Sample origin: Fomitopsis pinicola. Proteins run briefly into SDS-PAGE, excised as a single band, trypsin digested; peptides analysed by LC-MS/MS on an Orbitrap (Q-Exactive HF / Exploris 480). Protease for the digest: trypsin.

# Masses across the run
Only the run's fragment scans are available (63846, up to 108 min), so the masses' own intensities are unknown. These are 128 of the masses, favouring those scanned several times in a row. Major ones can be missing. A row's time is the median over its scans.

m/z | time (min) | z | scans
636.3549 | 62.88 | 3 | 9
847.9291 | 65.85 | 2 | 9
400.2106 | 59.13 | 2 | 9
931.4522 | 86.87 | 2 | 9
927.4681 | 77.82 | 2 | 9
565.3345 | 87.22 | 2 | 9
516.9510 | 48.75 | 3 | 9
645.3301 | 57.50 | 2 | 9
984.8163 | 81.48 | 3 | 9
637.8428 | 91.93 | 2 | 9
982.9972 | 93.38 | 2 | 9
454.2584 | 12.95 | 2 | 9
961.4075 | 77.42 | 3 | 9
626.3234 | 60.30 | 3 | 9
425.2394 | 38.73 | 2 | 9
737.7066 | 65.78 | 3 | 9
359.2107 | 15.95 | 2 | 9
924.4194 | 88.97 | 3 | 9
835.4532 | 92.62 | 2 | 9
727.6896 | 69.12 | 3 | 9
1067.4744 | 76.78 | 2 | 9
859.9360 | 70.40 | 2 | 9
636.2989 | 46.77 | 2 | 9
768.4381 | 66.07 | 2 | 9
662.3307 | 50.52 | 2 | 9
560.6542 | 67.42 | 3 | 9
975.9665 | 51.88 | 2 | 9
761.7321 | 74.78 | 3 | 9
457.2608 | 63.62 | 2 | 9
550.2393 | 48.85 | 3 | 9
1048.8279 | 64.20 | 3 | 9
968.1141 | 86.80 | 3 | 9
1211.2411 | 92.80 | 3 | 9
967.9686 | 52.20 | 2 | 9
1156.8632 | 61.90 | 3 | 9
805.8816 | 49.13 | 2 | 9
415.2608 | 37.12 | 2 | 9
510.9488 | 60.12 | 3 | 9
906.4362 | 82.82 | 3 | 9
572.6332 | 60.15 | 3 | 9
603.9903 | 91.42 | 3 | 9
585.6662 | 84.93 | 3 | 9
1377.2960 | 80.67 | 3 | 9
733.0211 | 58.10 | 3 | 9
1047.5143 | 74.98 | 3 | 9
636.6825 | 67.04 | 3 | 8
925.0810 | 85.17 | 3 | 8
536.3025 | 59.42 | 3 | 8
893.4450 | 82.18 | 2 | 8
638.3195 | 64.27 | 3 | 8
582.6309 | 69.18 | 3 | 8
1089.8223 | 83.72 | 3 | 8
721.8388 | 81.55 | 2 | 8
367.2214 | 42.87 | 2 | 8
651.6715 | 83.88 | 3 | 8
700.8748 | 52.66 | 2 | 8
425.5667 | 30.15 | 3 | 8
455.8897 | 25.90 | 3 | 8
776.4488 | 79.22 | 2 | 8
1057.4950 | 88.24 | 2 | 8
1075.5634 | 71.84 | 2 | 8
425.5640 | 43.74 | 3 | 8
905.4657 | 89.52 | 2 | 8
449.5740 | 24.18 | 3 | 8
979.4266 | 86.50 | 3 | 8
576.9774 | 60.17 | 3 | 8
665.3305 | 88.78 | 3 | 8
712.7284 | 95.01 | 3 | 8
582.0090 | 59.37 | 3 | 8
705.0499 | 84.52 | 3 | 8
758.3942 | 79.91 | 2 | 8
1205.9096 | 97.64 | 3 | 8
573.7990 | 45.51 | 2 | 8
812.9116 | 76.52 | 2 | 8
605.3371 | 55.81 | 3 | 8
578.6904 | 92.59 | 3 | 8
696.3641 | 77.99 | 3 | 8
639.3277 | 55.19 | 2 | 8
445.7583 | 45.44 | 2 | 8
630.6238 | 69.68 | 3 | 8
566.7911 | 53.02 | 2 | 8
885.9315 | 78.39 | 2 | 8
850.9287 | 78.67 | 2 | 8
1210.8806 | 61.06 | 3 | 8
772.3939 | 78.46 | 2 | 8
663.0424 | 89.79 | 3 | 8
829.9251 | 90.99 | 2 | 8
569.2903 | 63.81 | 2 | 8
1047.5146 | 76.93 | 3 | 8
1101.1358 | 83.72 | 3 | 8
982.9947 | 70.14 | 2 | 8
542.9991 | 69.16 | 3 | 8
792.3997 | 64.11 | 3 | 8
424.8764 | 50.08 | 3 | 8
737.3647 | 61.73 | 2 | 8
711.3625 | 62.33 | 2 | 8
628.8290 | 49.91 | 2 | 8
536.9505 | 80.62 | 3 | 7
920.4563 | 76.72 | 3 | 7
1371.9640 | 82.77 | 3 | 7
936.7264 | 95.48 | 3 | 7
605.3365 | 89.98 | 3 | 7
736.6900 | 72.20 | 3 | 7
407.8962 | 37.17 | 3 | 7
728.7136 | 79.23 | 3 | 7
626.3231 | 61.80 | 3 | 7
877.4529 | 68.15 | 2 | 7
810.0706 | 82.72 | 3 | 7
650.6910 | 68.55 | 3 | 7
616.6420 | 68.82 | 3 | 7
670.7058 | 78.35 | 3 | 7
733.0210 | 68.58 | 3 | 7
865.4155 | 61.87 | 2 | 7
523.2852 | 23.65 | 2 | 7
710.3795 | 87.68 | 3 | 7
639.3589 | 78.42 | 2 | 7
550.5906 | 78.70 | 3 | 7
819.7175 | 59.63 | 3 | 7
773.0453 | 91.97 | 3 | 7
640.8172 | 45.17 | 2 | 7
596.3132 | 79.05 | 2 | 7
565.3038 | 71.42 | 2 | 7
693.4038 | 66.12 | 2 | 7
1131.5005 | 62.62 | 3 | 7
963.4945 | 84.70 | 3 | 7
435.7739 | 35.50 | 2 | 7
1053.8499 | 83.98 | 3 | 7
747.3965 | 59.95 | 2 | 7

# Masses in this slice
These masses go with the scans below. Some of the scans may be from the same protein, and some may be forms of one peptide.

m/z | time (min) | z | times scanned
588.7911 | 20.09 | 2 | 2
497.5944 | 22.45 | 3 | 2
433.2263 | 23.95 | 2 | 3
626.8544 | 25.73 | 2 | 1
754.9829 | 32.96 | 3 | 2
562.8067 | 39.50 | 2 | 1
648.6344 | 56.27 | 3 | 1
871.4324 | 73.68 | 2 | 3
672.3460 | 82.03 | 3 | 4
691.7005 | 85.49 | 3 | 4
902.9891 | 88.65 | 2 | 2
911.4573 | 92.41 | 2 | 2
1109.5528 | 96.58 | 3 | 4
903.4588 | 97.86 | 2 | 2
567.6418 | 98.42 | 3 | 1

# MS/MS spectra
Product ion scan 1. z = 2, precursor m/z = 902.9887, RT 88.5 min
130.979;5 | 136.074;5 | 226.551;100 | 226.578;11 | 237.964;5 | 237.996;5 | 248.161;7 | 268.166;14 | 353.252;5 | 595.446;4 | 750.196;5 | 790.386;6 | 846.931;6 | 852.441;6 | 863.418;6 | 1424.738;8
Top candidate: LPGISETAAIFSGVDVTK [low, 60%]; else something unlisted [low, 40%]
Protein: Succinate dehydrogenase [ubiquinone] flavoprotein subunit, mitochondrial (FOMPIDRAFT_1024584, S8E591, Fomitopsis schrenkii), if the peptide is right
What each peak is: 248.161 [y(2)]; 268.166 [b(3)]; 852.441 [y(8)]; 1424.738 [y(14)]

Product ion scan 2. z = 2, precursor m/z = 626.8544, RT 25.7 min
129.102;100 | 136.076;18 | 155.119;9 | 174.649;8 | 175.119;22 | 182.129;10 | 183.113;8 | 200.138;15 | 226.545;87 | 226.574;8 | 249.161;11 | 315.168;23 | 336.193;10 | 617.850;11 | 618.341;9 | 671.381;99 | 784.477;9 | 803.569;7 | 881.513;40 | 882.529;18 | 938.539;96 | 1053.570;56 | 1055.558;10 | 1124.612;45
Top candidate: KADGPLPTANIR [high, 99%]
Protein: Succinate dehydrogenase [ubiquinone] flavoprotein subunit, mitochondrial (FOMPIDRAFT_1024584, S8E591, Fomitopsis schrenkii)
What each peak is: 175.119 [y(1)]; 182.129 [b(2)-H2O]; 183.113 [b(2)-NH3]; 200.138 [b(2)]; 315.168 [b(3)]; 336.193 [y(6)²⁺]; 617.850 [prec-H2O²⁺]; 618.341 [prec-NH3²⁺]; 671.381 [y(6)]; 784.477 [y(7)]; 881.513 [y(8)]; 938.539 [y(9)]; 1053.570 [y(10)]; 1124.612 [y(11)]

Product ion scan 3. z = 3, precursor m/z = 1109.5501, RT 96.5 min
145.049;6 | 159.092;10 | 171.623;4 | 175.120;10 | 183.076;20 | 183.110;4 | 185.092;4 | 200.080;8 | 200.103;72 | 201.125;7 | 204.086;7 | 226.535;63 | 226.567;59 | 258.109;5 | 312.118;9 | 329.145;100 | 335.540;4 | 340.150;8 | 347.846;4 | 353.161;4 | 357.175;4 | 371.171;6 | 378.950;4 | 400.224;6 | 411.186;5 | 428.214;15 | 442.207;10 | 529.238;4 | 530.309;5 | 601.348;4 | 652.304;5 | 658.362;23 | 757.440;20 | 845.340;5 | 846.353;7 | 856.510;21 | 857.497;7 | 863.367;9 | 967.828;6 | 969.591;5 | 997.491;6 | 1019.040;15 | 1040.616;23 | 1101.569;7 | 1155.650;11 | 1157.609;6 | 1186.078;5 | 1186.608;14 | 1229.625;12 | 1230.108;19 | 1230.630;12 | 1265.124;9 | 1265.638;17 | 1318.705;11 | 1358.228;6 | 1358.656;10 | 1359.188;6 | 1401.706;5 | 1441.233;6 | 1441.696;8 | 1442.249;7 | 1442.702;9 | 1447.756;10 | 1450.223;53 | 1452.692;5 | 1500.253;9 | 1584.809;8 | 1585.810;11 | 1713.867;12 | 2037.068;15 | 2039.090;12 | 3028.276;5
Top candidate: AQEVPSWASGNYPLIEHEYDAIVVGAGGAGLR [high, 99%]
Protein: Succinate dehydrogenase [ubiquinone] flavoprotein subunit, mitochondrial (FOMPIDRAFT_1024584, S8E591, Fomitopsis schrenkii)
What each peak is: 159.092 [immonium W]; 175.120 [y(1)]; 183.076 [b(2)-NH3]; 185.092 [int(PS)]; 200.103 [b(2)]; 258.109 [int(QE)]; 312.118 [b(3)-NH3]; 329.145 [b(3)]; 353.161 [int(PSW-H2O)]; 357.175 [int(QEV)]; 371.171 [int(PSW)]; 411.186 [b(4)-NH3]; 428.214 [b(4)]; 442.207 [int(PSWA)]; 529.238 [int(PSWAS)]; 530.309 [y(6)]; 601.348 [y(7)]; 658.362 [y(8)]; 757.440 [y(9)]; 856.510 [y(10)]; 969.591 [y(11)]; 1019.040 [y(20)²⁺]; 1040.616 [y(12)]; 1155.650 [y(13)]; 1157.609 [y(22)²⁺]; 1229.625 [y(24)²⁺]; 1265.124 [y(25)²⁺]; 1318.705 [y(14)]; 1401.706 [y(27)²⁺]; 1441.233 [y(28)-H2O²⁺]; 1441.696 [y(28)-NH3²⁺]; 1447.756 [y(15)]; 1450.223 [y(28)²⁺]; 1584.809 [y(16)]; 1585.810 [y(16) M+1]; 1713.867 [y(17)]; 2037.068 [y(20)]

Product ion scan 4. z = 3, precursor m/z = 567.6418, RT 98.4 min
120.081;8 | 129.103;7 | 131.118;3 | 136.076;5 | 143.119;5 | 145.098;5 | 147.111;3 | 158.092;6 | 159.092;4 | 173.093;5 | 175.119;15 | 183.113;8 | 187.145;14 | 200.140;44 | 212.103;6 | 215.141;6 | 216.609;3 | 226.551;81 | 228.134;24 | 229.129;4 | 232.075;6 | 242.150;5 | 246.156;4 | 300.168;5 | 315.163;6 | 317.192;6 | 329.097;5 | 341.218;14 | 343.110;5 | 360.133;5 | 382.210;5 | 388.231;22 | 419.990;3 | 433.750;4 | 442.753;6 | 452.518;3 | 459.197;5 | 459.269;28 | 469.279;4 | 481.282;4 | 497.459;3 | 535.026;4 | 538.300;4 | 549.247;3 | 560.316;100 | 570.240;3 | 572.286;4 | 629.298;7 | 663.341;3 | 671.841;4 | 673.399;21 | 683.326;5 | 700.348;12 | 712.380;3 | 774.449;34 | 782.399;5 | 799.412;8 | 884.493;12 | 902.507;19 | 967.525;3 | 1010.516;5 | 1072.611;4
Top candidate: NLLQC(cam)AVQTITAAAAR [high, 99%]
Protein: Succinate dehydrogenase [ubiquinone] flavoprotein subunit, mitochondrial (FOMPIDRAFT_1024584, S8E591, Fomitopsis schrenkii)
What each peak is: 145.098 [int(TA-CO)]; 158.092 [y(1)-NH3]; 173.093 [int(TA)]; 175.119 [y(1)]; 187.145 [int(TI-CO)]; 200.140 [a(2)]; 215.141 [int(TI)]; 228.134 [b(2)]; 229.129 [y(2)-NH3]; 232.075 [int(C(cam)A)]; 242.150 [int(LQ)]; 246.156 [y(2)]; 300.168 [y(3)-NH3]; 317.192 [y(3)]; 341.218 [b(3)]; 360.133 [int(QC(cam)A)]; 388.231 [y(4)]; 442.753 [y(9)-H2O²⁺]; 459.269 [y(5)]; 469.279 [b(4)]; 560.316 [y(6)]; 671.841 [y(13)-H2O²⁺]; 673.399 [y(7)]; 683.326 [b(6)-NH3]; 700.348 [b(6)]; 774.449 [y(8)]; 799.412 [b(7)]; 884.493 [y(9)-H2O]; 902.507 [y(9)]; 1010.516 [b(9)-H2O]; 1072.611 [y(11)]

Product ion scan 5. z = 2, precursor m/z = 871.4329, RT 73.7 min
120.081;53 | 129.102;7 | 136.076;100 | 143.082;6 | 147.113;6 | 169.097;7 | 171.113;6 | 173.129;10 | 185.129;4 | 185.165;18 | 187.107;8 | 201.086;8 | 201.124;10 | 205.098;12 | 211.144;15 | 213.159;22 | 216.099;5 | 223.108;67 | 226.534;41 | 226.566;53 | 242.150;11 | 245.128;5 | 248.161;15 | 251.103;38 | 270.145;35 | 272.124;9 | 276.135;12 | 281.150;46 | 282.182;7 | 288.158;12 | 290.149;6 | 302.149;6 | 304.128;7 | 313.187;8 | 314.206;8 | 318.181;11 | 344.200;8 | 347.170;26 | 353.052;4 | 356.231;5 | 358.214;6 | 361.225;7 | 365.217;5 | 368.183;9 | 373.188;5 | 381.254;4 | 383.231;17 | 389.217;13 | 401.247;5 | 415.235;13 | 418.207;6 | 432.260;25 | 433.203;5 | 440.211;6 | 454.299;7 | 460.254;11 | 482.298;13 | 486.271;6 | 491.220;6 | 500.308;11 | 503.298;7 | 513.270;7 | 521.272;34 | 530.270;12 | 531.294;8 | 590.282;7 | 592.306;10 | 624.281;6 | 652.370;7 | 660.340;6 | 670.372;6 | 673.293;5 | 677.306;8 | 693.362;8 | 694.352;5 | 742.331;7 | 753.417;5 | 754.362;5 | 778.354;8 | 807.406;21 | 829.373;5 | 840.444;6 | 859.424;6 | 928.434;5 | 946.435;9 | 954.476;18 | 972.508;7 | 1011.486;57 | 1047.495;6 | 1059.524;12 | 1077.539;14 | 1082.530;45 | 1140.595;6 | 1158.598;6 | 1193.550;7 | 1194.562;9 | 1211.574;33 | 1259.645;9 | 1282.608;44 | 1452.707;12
Top candidate: AAFGLAEAGFNTAC(cam)ITK [high, 99%]
Protein: Succinate dehydrogenase [ubiquinone] flavoprotein subunit, mitochondrial (FOMPIDRAFT_1024584, S8E591, Fomitopsis schrenkii)
What each peak is: 120.081 [immonium F]; 129.102 [y(1)-H2O]; 143.082 [b(2)]; 147.113 [y(1)]; 242.150 [int(GLA)]; 248.161 [y(2)]; 272.124 [int(AEA)]; 276.135 [int(AFG)]; 290.149 [b(3)]; 318.181 [int(FGL)]; 347.170 [b(4)]; 389.217 [int(AFGL)]; 432.260 [a(5)]; 460.254 [b(5)]; 503.298 [a(6)]; 521.272 [y(4)]; 531.294 [b(6)]; 592.306 [y(5)]; 660.340 [b(7)]; 693.362 [y(6)]; 807.406 [y(7)]; 954.476 [y(8)]; 1011.486 [y(9)]; 1082.530 [y(10)]; 1193.550 [y(11)-H2O]; 1194.562 [y(11)-NH3]; 1211.574 [y(11)]; 1282.608 [y(12)]; 1452.707 [y(14)]

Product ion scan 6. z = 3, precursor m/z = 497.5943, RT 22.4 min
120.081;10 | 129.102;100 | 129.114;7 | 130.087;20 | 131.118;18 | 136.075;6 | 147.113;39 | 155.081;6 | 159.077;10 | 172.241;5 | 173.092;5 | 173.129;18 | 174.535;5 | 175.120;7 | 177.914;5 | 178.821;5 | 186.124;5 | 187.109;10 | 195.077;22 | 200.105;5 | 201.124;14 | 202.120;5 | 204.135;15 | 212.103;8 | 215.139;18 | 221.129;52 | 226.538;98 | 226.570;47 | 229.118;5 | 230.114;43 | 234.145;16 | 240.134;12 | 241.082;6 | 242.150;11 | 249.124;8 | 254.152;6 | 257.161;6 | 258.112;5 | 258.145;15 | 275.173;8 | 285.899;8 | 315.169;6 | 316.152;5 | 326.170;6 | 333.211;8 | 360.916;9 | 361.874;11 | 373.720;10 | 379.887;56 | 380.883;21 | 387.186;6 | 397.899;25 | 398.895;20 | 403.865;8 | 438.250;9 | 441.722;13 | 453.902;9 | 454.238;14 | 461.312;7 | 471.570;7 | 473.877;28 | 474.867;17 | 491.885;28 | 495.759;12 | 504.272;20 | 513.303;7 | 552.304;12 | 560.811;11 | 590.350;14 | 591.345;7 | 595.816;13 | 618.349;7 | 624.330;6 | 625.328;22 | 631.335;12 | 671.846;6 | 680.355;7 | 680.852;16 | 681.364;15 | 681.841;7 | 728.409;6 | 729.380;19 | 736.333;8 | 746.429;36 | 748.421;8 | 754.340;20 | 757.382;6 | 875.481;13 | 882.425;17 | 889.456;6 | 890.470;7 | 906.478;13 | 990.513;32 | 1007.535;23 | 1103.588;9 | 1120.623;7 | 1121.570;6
Top candidate: TQASLDEGVEKVSK [high, 99%]
Protein: Succinate dehydrogenase [ubiquinone] flavoprotein subunit, mitochondrial (FOMPIDRAFT_1024584, S8E591, Fomitopsis schrenkii)
What each peak is: 129.102 [y(1)-H2O]; 130.087 [y(1)-NH3]; 147.113 [y(1)]; 202.120 [a(2)]; 212.103 [b(2)-H2O]; 230.114 [b(2)]; 234.145 [y(2)]; 316.152 [int(SLD)]; 333.211 [y(3)]; 373.720 [y(7)²⁺]; 387.186 [int(ASLD)]; 438.250 [y(8)²⁺]; 461.312 [y(4)]; 495.759 [y(9)²⁺]; 552.304 [y(10)²⁺]; 590.350 [y(5)]; 595.816 [y(11)²⁺]; 631.335 [y(12)²⁺]; 746.429 [y(7)]; 875.481 [y(8)]; 990.513 [y(9)]; 1103.588 [y(10)]

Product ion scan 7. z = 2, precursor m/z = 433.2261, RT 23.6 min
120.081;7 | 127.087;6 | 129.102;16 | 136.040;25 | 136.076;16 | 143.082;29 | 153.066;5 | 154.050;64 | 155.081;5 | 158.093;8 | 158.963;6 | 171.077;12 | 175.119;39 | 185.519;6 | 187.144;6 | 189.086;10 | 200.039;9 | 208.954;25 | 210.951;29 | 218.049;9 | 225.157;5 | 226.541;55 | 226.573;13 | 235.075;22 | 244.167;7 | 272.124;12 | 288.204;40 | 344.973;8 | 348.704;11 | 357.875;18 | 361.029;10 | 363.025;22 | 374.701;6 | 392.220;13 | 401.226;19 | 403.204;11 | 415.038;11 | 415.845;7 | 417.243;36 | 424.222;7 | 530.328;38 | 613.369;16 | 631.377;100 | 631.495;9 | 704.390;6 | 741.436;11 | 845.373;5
Top candidate: SM(ox)TIEIR [high, 99%]
Protein: Succinate dehydrogenase [ubiquinone] flavoprotein subunit, mitochondrial (FOMPIDRAFT_1024584, S8E591, Fomitopsis schrenkii)
What each peak is: 158.093 [y(1)-NH3]; 171.077 [b(2)-CH4SO]; 175.119 [y(1)]; 235.075 [b(2)]; 272.124 [b(3)-CH4SO]; 288.204 [y(2)]; 401.226 [prec-CH4SO²⁺]; 417.243 [y(3)]; 424.222 [prec-H2O²⁺]; 530.328 [y(4)]; 613.369 [y(5)-H2O]; 631.377 [y(5)]

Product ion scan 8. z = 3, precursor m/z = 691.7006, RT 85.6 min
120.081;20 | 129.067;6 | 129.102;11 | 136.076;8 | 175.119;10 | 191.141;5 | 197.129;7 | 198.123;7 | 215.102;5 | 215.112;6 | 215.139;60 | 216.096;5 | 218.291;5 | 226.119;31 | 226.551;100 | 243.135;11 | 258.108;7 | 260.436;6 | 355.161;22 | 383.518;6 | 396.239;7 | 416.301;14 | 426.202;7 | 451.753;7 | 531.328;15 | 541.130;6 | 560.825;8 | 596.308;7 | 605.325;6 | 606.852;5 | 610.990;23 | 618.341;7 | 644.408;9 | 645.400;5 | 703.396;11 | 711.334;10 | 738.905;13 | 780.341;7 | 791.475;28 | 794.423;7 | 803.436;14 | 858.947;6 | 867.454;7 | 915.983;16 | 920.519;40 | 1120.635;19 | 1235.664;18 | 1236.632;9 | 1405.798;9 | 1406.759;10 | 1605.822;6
Top candidate: EIPQEAGLDSIEFLDKIR [high, 99%]
Protein: Succinate dehydrogenase [ubiquinone] flavoprotein subunit, mitochondrial (FOMPIDRAFT_1024584, S8E591, Fomitopsis schrenkii)
What each peak is: 120.081 [immonium F]; 129.067 [int(AG)]; 175.119 [y(1)]; 198.123 [int(PQ-CO)]; 215.139 [a(2)]; 226.119 [int(PQ)]; 243.135 [b(2)]; 258.108 [int(QE)]; 355.161 [int(PQE)]; 396.239 [y(6)²⁺]; 416.301 [y(3)]; 426.202 [int(PQEA)]; 451.753 [y(7)-H2O²⁺]; 531.328 [y(4)]; 560.825 [y(9)²⁺]; 596.308 [int(PQEAGL)]; 610.990 [y(16)³⁺]; 618.341 [y(10)²⁺]; 644.408 [y(5)]; 703.396 [y(12)²⁺]; 738.905 [y(13)²⁺]; 791.475 [y(6)]; 794.423 [y(14)-H2O²⁺]; 803.436 [y(14)²⁺]; 858.947 [y(15)-NH3²⁺]; 867.454 [y(15)²⁺]; 915.983 [y(16)²⁺]; 920.519 [y(7)]; 1120.635 [y(9)]; 1235.664 [y(10)]; 1605.822 [y(14)]

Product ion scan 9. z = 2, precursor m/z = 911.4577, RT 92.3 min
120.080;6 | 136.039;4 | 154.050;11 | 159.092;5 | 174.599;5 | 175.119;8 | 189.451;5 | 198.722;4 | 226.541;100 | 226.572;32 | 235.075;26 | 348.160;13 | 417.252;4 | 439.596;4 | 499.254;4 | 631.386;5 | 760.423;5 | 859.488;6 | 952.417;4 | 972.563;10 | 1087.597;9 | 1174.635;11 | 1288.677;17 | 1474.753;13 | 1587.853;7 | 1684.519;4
Top candidate: SM(ox)IWNSDLVETLELR [high, 99%]
Protein: Succinate dehydrogenase [ubiquinone] flavoprotein subunit, mitochondrial (FOMPIDRAFT_1024584, S8E591, Fomitopsis schrenkii)
What each peak is: 159.092 [immonium W]; 175.119 [y(1)]; 235.075 [b(2)]; 348.160 [b(3)]; 417.252 [y(3)]; 631.386 [y(5)]; 760.423 [y(6)]; 859.488 [y(7)]; 972.563 [y(8)]; 1087.597 [y(9)]; 1174.635 [y(10)]; 1288.677 [y(11)]; 1474.753 [y(12)]; 1587.853 [y(13)]

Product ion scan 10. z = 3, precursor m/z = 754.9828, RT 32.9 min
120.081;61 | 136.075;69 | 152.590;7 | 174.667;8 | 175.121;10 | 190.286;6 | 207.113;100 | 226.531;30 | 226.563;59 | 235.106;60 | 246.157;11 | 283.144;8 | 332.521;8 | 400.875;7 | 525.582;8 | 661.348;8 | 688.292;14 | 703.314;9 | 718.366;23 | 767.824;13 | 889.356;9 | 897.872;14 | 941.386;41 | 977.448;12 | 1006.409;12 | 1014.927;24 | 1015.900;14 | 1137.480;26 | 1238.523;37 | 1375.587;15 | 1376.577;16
Top candidate: AYFSC(cam)TSAHTC(cam)SGDGNAMVAR [high, 99%]
Protein: Succinate dehydrogenase [ubiquinone] flavoprotein subunit, mitochondrial (FOMPIDRAFT_1024584, S8E591, Fomitopsis schrenkii)
What each peak is: 120.081 [immonium F]; 136.075 [immonium Y]; 175.121 [y(1)]; 207.113 [a(2)]; 235.106 [b(2)]; 246.157 [y(2)]; 661.348 [y(6)]; 688.292 [y(13)²⁺]; 718.366 [y(7)]; 889.356 [y(17)-NH3²⁺]; 897.872 [y(17)²⁺]; 941.386 [y(18)²⁺]; 977.448 [y(10)]; 1006.409 [y(19)-NH3²⁺]; 1014.927 [y(19)²⁺]; 1137.480 [y(11)]; 1238.523 [y(12)]; 1375.587 [y(13)]

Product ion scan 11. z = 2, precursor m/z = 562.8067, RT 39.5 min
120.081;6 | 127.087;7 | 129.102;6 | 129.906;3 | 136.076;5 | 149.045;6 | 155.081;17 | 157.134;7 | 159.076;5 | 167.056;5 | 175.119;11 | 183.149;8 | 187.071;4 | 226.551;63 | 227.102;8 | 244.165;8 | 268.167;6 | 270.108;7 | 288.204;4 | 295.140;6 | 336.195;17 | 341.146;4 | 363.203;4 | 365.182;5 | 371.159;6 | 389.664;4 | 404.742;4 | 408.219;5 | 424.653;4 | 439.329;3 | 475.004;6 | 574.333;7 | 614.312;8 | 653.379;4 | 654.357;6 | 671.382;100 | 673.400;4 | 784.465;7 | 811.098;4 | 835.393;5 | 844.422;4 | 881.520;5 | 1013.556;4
Against scan 2, the neutral mass is about 128.10 Da lighter. The peaks in common include that scan's y(1), y(6), y(6)²⁺, y(7) and y(8). Shifted by that mass: that scan's b(3) to 187.071 (b(2) here).
Top candidate: ADGPLPTANIR [high, 99%]
Protein: Succinate dehydrogenase [ubiquinone] flavoprotein subunit, mitochondrial (FOMPIDRAFT_1024584, S8E591, Fomitopsis schrenkii)
What each peak is: 127.087 [int(GP-CO)]; 155.081 [int(GP)]; 159.076 [a(2)]; 175.119 [y(1)]; 187.071 [b(2)]; 268.167 [int(GPL)]; 270.108 [int(DGP)]; 288.204 [y(2)]; 336.195 [y(6)²⁺]; 341.146 [b(4)]; 574.333 [y(5)]; 653.379 [y(6)-H2O]; 654.357 [y(6)-NH3]; 671.382 [y(6)]; 784.465 [y(7)]; 881.520 [y(8)]

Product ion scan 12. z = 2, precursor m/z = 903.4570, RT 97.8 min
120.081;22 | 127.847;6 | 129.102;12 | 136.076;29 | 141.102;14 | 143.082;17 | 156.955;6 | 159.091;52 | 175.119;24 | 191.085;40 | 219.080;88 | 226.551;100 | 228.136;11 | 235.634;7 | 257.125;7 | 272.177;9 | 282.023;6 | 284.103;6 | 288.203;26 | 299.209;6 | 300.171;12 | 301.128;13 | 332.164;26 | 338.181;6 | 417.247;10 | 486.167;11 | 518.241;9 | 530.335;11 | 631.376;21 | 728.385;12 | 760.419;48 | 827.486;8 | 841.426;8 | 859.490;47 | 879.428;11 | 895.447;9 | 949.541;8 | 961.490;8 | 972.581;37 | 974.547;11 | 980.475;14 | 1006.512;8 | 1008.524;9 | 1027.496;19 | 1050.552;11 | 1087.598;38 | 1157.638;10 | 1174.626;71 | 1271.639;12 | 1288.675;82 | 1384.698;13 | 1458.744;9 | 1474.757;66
Compared with scan 9, this peptide measures about 16.00 Da lighter. Shared peaks include that scan's y(5), y(6), y(7), y(8), y(9), y(10), y(11) and y(12). Moved by the same mass: scan 9's b(2) to 219.080, b(3) to 332.164.
Top candidate: SMIWNSDLVETLELR [high, 99%]
Protein: Succinate dehydrogenase [ubiquinone] flavoprotein subunit, mitochondrial (FOMPIDRAFT_1024584, S8E591, Fomitopsis schrenkii)
What each peak is: 159.091 [immonium W]; 175.119 [y(1)]; 191.085 [a(2)]; 219.080 [b(2)]; 272.177 [int(IW-CO)]; 288.203 [y(2)]; 300.171 [int(IW)]; 301.128 [int(WN)]; 332.164 [b(3)]; 417.247 [y(3)]; 518.241 [b(4)]; 530.335 [y(4)]; 631.376 [y(5)]; 760.419 [y(6)]; 859.490 [y(7)]; 972.581 [y(8)]; 1087.598 [y(9)]; 1174.626 [y(10)]; 1271.639 [y(11)-NH3]; 1288.675 [y(11)]; 1474.757 [y(12)]

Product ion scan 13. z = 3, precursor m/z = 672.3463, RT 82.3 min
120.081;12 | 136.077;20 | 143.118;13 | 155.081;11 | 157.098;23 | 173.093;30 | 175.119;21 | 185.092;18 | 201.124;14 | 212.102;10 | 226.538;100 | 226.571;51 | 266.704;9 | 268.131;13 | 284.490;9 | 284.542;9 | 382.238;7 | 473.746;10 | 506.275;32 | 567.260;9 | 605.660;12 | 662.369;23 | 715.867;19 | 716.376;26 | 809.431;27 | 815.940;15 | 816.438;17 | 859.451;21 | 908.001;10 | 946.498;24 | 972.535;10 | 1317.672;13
Top candidate: EAPSTVIELEHFGVPFSR [high, 99%]
Protein: Succinate dehydrogenase [ubiquinone] flavoprotein subunit, mitochondrial (FOMPIDRAFT_1024584, S8E591, Fomitopsis schrenkii)
What each peak is: 120.081 [immonium F]; 173.093 [a(2)]; 175.119 [y(1)]; 473.746 [y(8)²⁺]; 506.275 [y(4)]; 662.369 [y(6)]; 715.867 [y(12)²⁺]; 716.376 [y(12)²⁺ M+1]; 809.431 [y(7)]; 815.940 [y(14)²⁺]; 816.438 [y(14)²⁺ M+1]; 859.451 [y(15)²⁺]; 946.498 [y(8)]; 1317.672 [y(11)]

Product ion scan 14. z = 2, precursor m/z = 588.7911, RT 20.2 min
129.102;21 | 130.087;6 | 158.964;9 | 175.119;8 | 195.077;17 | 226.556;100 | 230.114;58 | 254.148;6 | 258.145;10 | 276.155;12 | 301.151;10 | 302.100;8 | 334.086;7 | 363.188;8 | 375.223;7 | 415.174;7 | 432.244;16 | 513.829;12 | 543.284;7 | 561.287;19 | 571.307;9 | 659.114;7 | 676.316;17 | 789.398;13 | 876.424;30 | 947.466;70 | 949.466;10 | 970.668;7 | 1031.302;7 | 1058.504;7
Relative to scan 6, the neutral mass is about 314.19 Da lighter. Shared peaks include that scan's b(2). Moved by the same mass: scan 6's y(5) to 276.155 (y(2) here), y(7) to 432.244 (y(4) here), y(8) to 561.287 (y(5) here), y(9) to 676.316 (y(6) here), y(10) to 789.398 (y(7) here).
Top candidate: TQASLDEGVEK [high, 99%]
Protein: Succinate dehydrogenase [ubiquinone] flavoprotein subunit, mitochondrial (FOMPIDRAFT_1024584, S8E591, Fomitopsis schrenkii)
What each peak is: 129.102 [y(1)-H2O]; 130.087 [y(1)-NH3]; 230.114 [b(2)]; 258.145 [y(2)-H2O]; 276.155 [y(2)]; 301.151 [b(3)]; 302.100 [int(DEG)]; 375.223 [y(3)]; 432.244 [y(4)]; 561.287 [y(5)]; 676.316 [y(6)]; 789.398 [y(7)]; 876.424 [y(8)]; 947.466 [y(9)]; 1058.504 [y(10)-NH3]

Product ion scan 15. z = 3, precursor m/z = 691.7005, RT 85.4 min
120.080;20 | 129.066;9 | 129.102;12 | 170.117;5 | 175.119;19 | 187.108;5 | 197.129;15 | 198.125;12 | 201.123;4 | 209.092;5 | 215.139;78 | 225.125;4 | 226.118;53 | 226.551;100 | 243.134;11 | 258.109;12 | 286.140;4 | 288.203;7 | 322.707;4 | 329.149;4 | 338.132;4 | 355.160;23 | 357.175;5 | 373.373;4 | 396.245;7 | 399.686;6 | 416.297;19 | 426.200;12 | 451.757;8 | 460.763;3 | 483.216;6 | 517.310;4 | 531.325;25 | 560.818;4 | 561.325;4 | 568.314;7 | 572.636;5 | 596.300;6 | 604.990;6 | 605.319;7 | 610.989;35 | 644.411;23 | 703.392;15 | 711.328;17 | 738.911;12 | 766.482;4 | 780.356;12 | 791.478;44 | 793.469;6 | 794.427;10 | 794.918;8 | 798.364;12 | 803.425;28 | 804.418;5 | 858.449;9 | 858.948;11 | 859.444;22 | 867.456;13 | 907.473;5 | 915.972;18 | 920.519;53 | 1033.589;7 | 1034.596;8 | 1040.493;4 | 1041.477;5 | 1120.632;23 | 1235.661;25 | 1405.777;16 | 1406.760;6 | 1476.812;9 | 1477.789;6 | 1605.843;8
Same precursor as scan 8 and at about the same time. Recurring here: that scan's y(10), y(12)²⁺, y(13)²⁺, y(14), y(14)²⁺, y(15)²⁺, y(16)²⁺ and y(16)³⁺.
Top candidate: EIPQEAGLDSIEFLDKIR [high, 99%]
Protein: Succinate dehydrogenase [ubiquinone] flavoprotein subunit, mitochondrial (FOMPIDRAFT_1024584, S8E591, Fomitopsis schrenkii)
What each peak is: 120.080 [immonium F]; 129.066 [int(AG)]; 175.119 [y(1)]; 198.125 [int(PQ-CO)]; 201.123 [int(SI)]; 215.139 [a(2)]; 225.125 [b(2)-H2O]; 226.118 [int(PQ)]; 243.134 [b(2)]; 258.109 [int(QE)]; 286.140 [int(GLD)]; 288.203 [y(2)]; 322.707 [y(5)²⁺]; 355.160 [int(PQE)]; 357.175 [int(AGLD)]; 396.245 [y(6)²⁺]; 416.297 [y(3)]; 426.200 [int(PQEA)]; 451.757 [y(7)-H2O²⁺]; 460.763 [y(7)²⁺]; 483.216 [int(PQEAG)]; 517.310 [y(8)²⁺]; 531.325 [y(4)]; 560.818 [y(9)²⁺]; 561.325 [y(9)²⁺ M+1]; 596.300 [int(PQEAGL)]; 610.989 [y(16)³⁺]; 644.411 [y(5)]; 703.392 [y(12)²⁺]; 738.911 [y(13)²⁺]; 791.478 [y(6)]; 794.427 [y(14)-H2O²⁺]; 794.918 [y(14)-NH3²⁺]; 803.425 [y(14)²⁺]; 858.449 [y(15)-H2O²⁺]; 858.948 [y(15)-NH3²⁺]; 859.444 [y(15)-NH3²⁺ M+1]; 867.456 [y(15)²⁺]; 907.473 [y(16)-NH3²⁺]; 915.972 [y(16)²⁺]; 920.519 [y(7)]; 1033.589 [y(8)]; 1034.596 [y(8) M+1]; 1040.493 [b(10)]; 1120.632 [y(9)]; 1235.661 [y(10)]; 1405.777 [y(12)]; 1476.812 [y(13)]; 1605.843 [y(14)]

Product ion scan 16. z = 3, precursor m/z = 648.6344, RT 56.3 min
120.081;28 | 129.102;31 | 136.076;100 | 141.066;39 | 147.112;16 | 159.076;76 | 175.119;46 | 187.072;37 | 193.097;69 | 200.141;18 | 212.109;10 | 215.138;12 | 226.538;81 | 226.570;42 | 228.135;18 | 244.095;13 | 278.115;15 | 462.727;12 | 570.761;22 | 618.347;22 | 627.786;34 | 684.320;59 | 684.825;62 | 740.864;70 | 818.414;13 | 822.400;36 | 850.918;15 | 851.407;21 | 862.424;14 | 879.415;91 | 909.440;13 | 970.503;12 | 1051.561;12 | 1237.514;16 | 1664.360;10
Top candidate: GEGGYLLNSEGERFMER [high, 99%]
Protein: Succinate dehydrogenase [ubiquinone] flavoprotein subunit, mitochondrial (FOMPIDRAFT_1024584, S8E591, Fomitopsis schrenkii)
What each peak is: 120.081 [immonium F]; 136.076 [immonium Y]; 159.076 [a(2)]; 175.119 [y(1)]; 187.072 [b(2)]; 200.141 [int(LN-CO)]; 228.135 [int(LN)]; 244.095 [b(3)]; 278.115 [int(GGY)]; 462.727 [y(7)²⁺]; 570.761 [y(9)²⁺]; 627.786 [y(10)²⁺]; 684.320 [y(11)²⁺]; 684.825 [y(11)²⁺ M+1]; 740.864 [y(12)²⁺]; 822.400 [y(13)²⁺]; 850.918 [y(14)²⁺]; 879.415 [y(15)²⁺]; 1237.514 [y(10)-NH3]

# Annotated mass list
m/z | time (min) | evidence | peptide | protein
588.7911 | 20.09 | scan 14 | TQASLDEGVEK | Succinate dehydrogenase [ubiquinone] flavoprotein subunit, mitochondrial (S8E591)
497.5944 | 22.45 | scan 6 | TQASLDEGVEKVSK | Succinate dehydrogenase [ubiquinone] flavoprotein subunit, mitochondrial (S8E591)
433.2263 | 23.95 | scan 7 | SM(ox)TIEIR | Succinate dehydrogenase [ubiquinone] flavoprotein subunit, mitochondrial (S8E591)
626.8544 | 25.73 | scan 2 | KADGPLPTANIR | Succinate dehydrogenase [ubiquinone] flavoprotein subunit, mitochondrial (S8E591)
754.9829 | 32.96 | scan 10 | AYFSC(cam)TSAHTC(cam)SGDGNAMVAR | Succinate dehydrogenase [ubiquinone] flavoprotein subunit, mitochondrial (S8E591)
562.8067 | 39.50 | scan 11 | ADGPLPTANIR | Succinate dehydrogenase [ubiquinone] flavoprotein subunit, mitochondrial (S8E591)
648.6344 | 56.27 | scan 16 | GEGGYLLNSEGERFMER | Succinate dehydrogenase [ubiquinone] flavoprotein subunit, mitochondrial (S8E591)
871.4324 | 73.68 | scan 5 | AAFGLAEAGFNTAC(cam)ITK | Succinate dehydrogenase [ubiquinone] flavoprotein subunit, mitochondrial (S8E591)
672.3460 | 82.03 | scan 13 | EAPSTVIELEHFGVPFSR | Succinate dehydrogenase [ubiquinone] flavoprotein subunit, mitochondrial (S8E591)
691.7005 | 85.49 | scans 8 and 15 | EIPQEAGLDSIEFLDKIR | Succinate dehydrogenase [ubiquinone] flavoprotein subunit, mitochondrial (S8E591)
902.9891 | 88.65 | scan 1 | LPGISETAAIFSGVDVTK (uncertain) | Succinate dehydrogenase [ubiquinone] flavoprotein subunit, mitochondrial (S8E591), if the peptide is right
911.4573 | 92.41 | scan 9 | SM(ox)IWNSDLVETLELR | Succinate dehydrogenase [ubiquinone] flavoprotein subunit, mitochondrial (S8E591)
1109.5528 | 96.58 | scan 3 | AQEVPSWASGNYPLIEHEYDAIVVGAGGAGLR | Succinate dehydrogenase [ubiquinone] flavoprotein subunit, mitochondrial (S8E591)
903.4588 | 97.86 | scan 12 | SMIWNSDLVETLELR | Succinate dehydrogenase [ubiquinone] flavoprotein subunit, mitochondrial (S8E591)
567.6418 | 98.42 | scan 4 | NLLQC(cam)AVQTITAAAAR | Succinate dehydrogenase [ubiquinone] flavoprotein subunit, mitochondrial (S8E591)

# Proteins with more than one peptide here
- Scans 2, 3, 4, 5, 6, 7, 8, 9, 10, 11, 12, 13, 14, 15 and 16: 13 peptides of Succinate dehydrogenase [ubiquinone] flavoprotein subunit, mitochondrial (FOMPIDRAFT_1024584, S8E591, Fomitopsis schrenkii). These scans cover residues 34-82, 135-152, 252-272, 303-319, 336-342, 474-503, 519-532 and 546-576 of its 639 residues. Scan 1 may belong here too.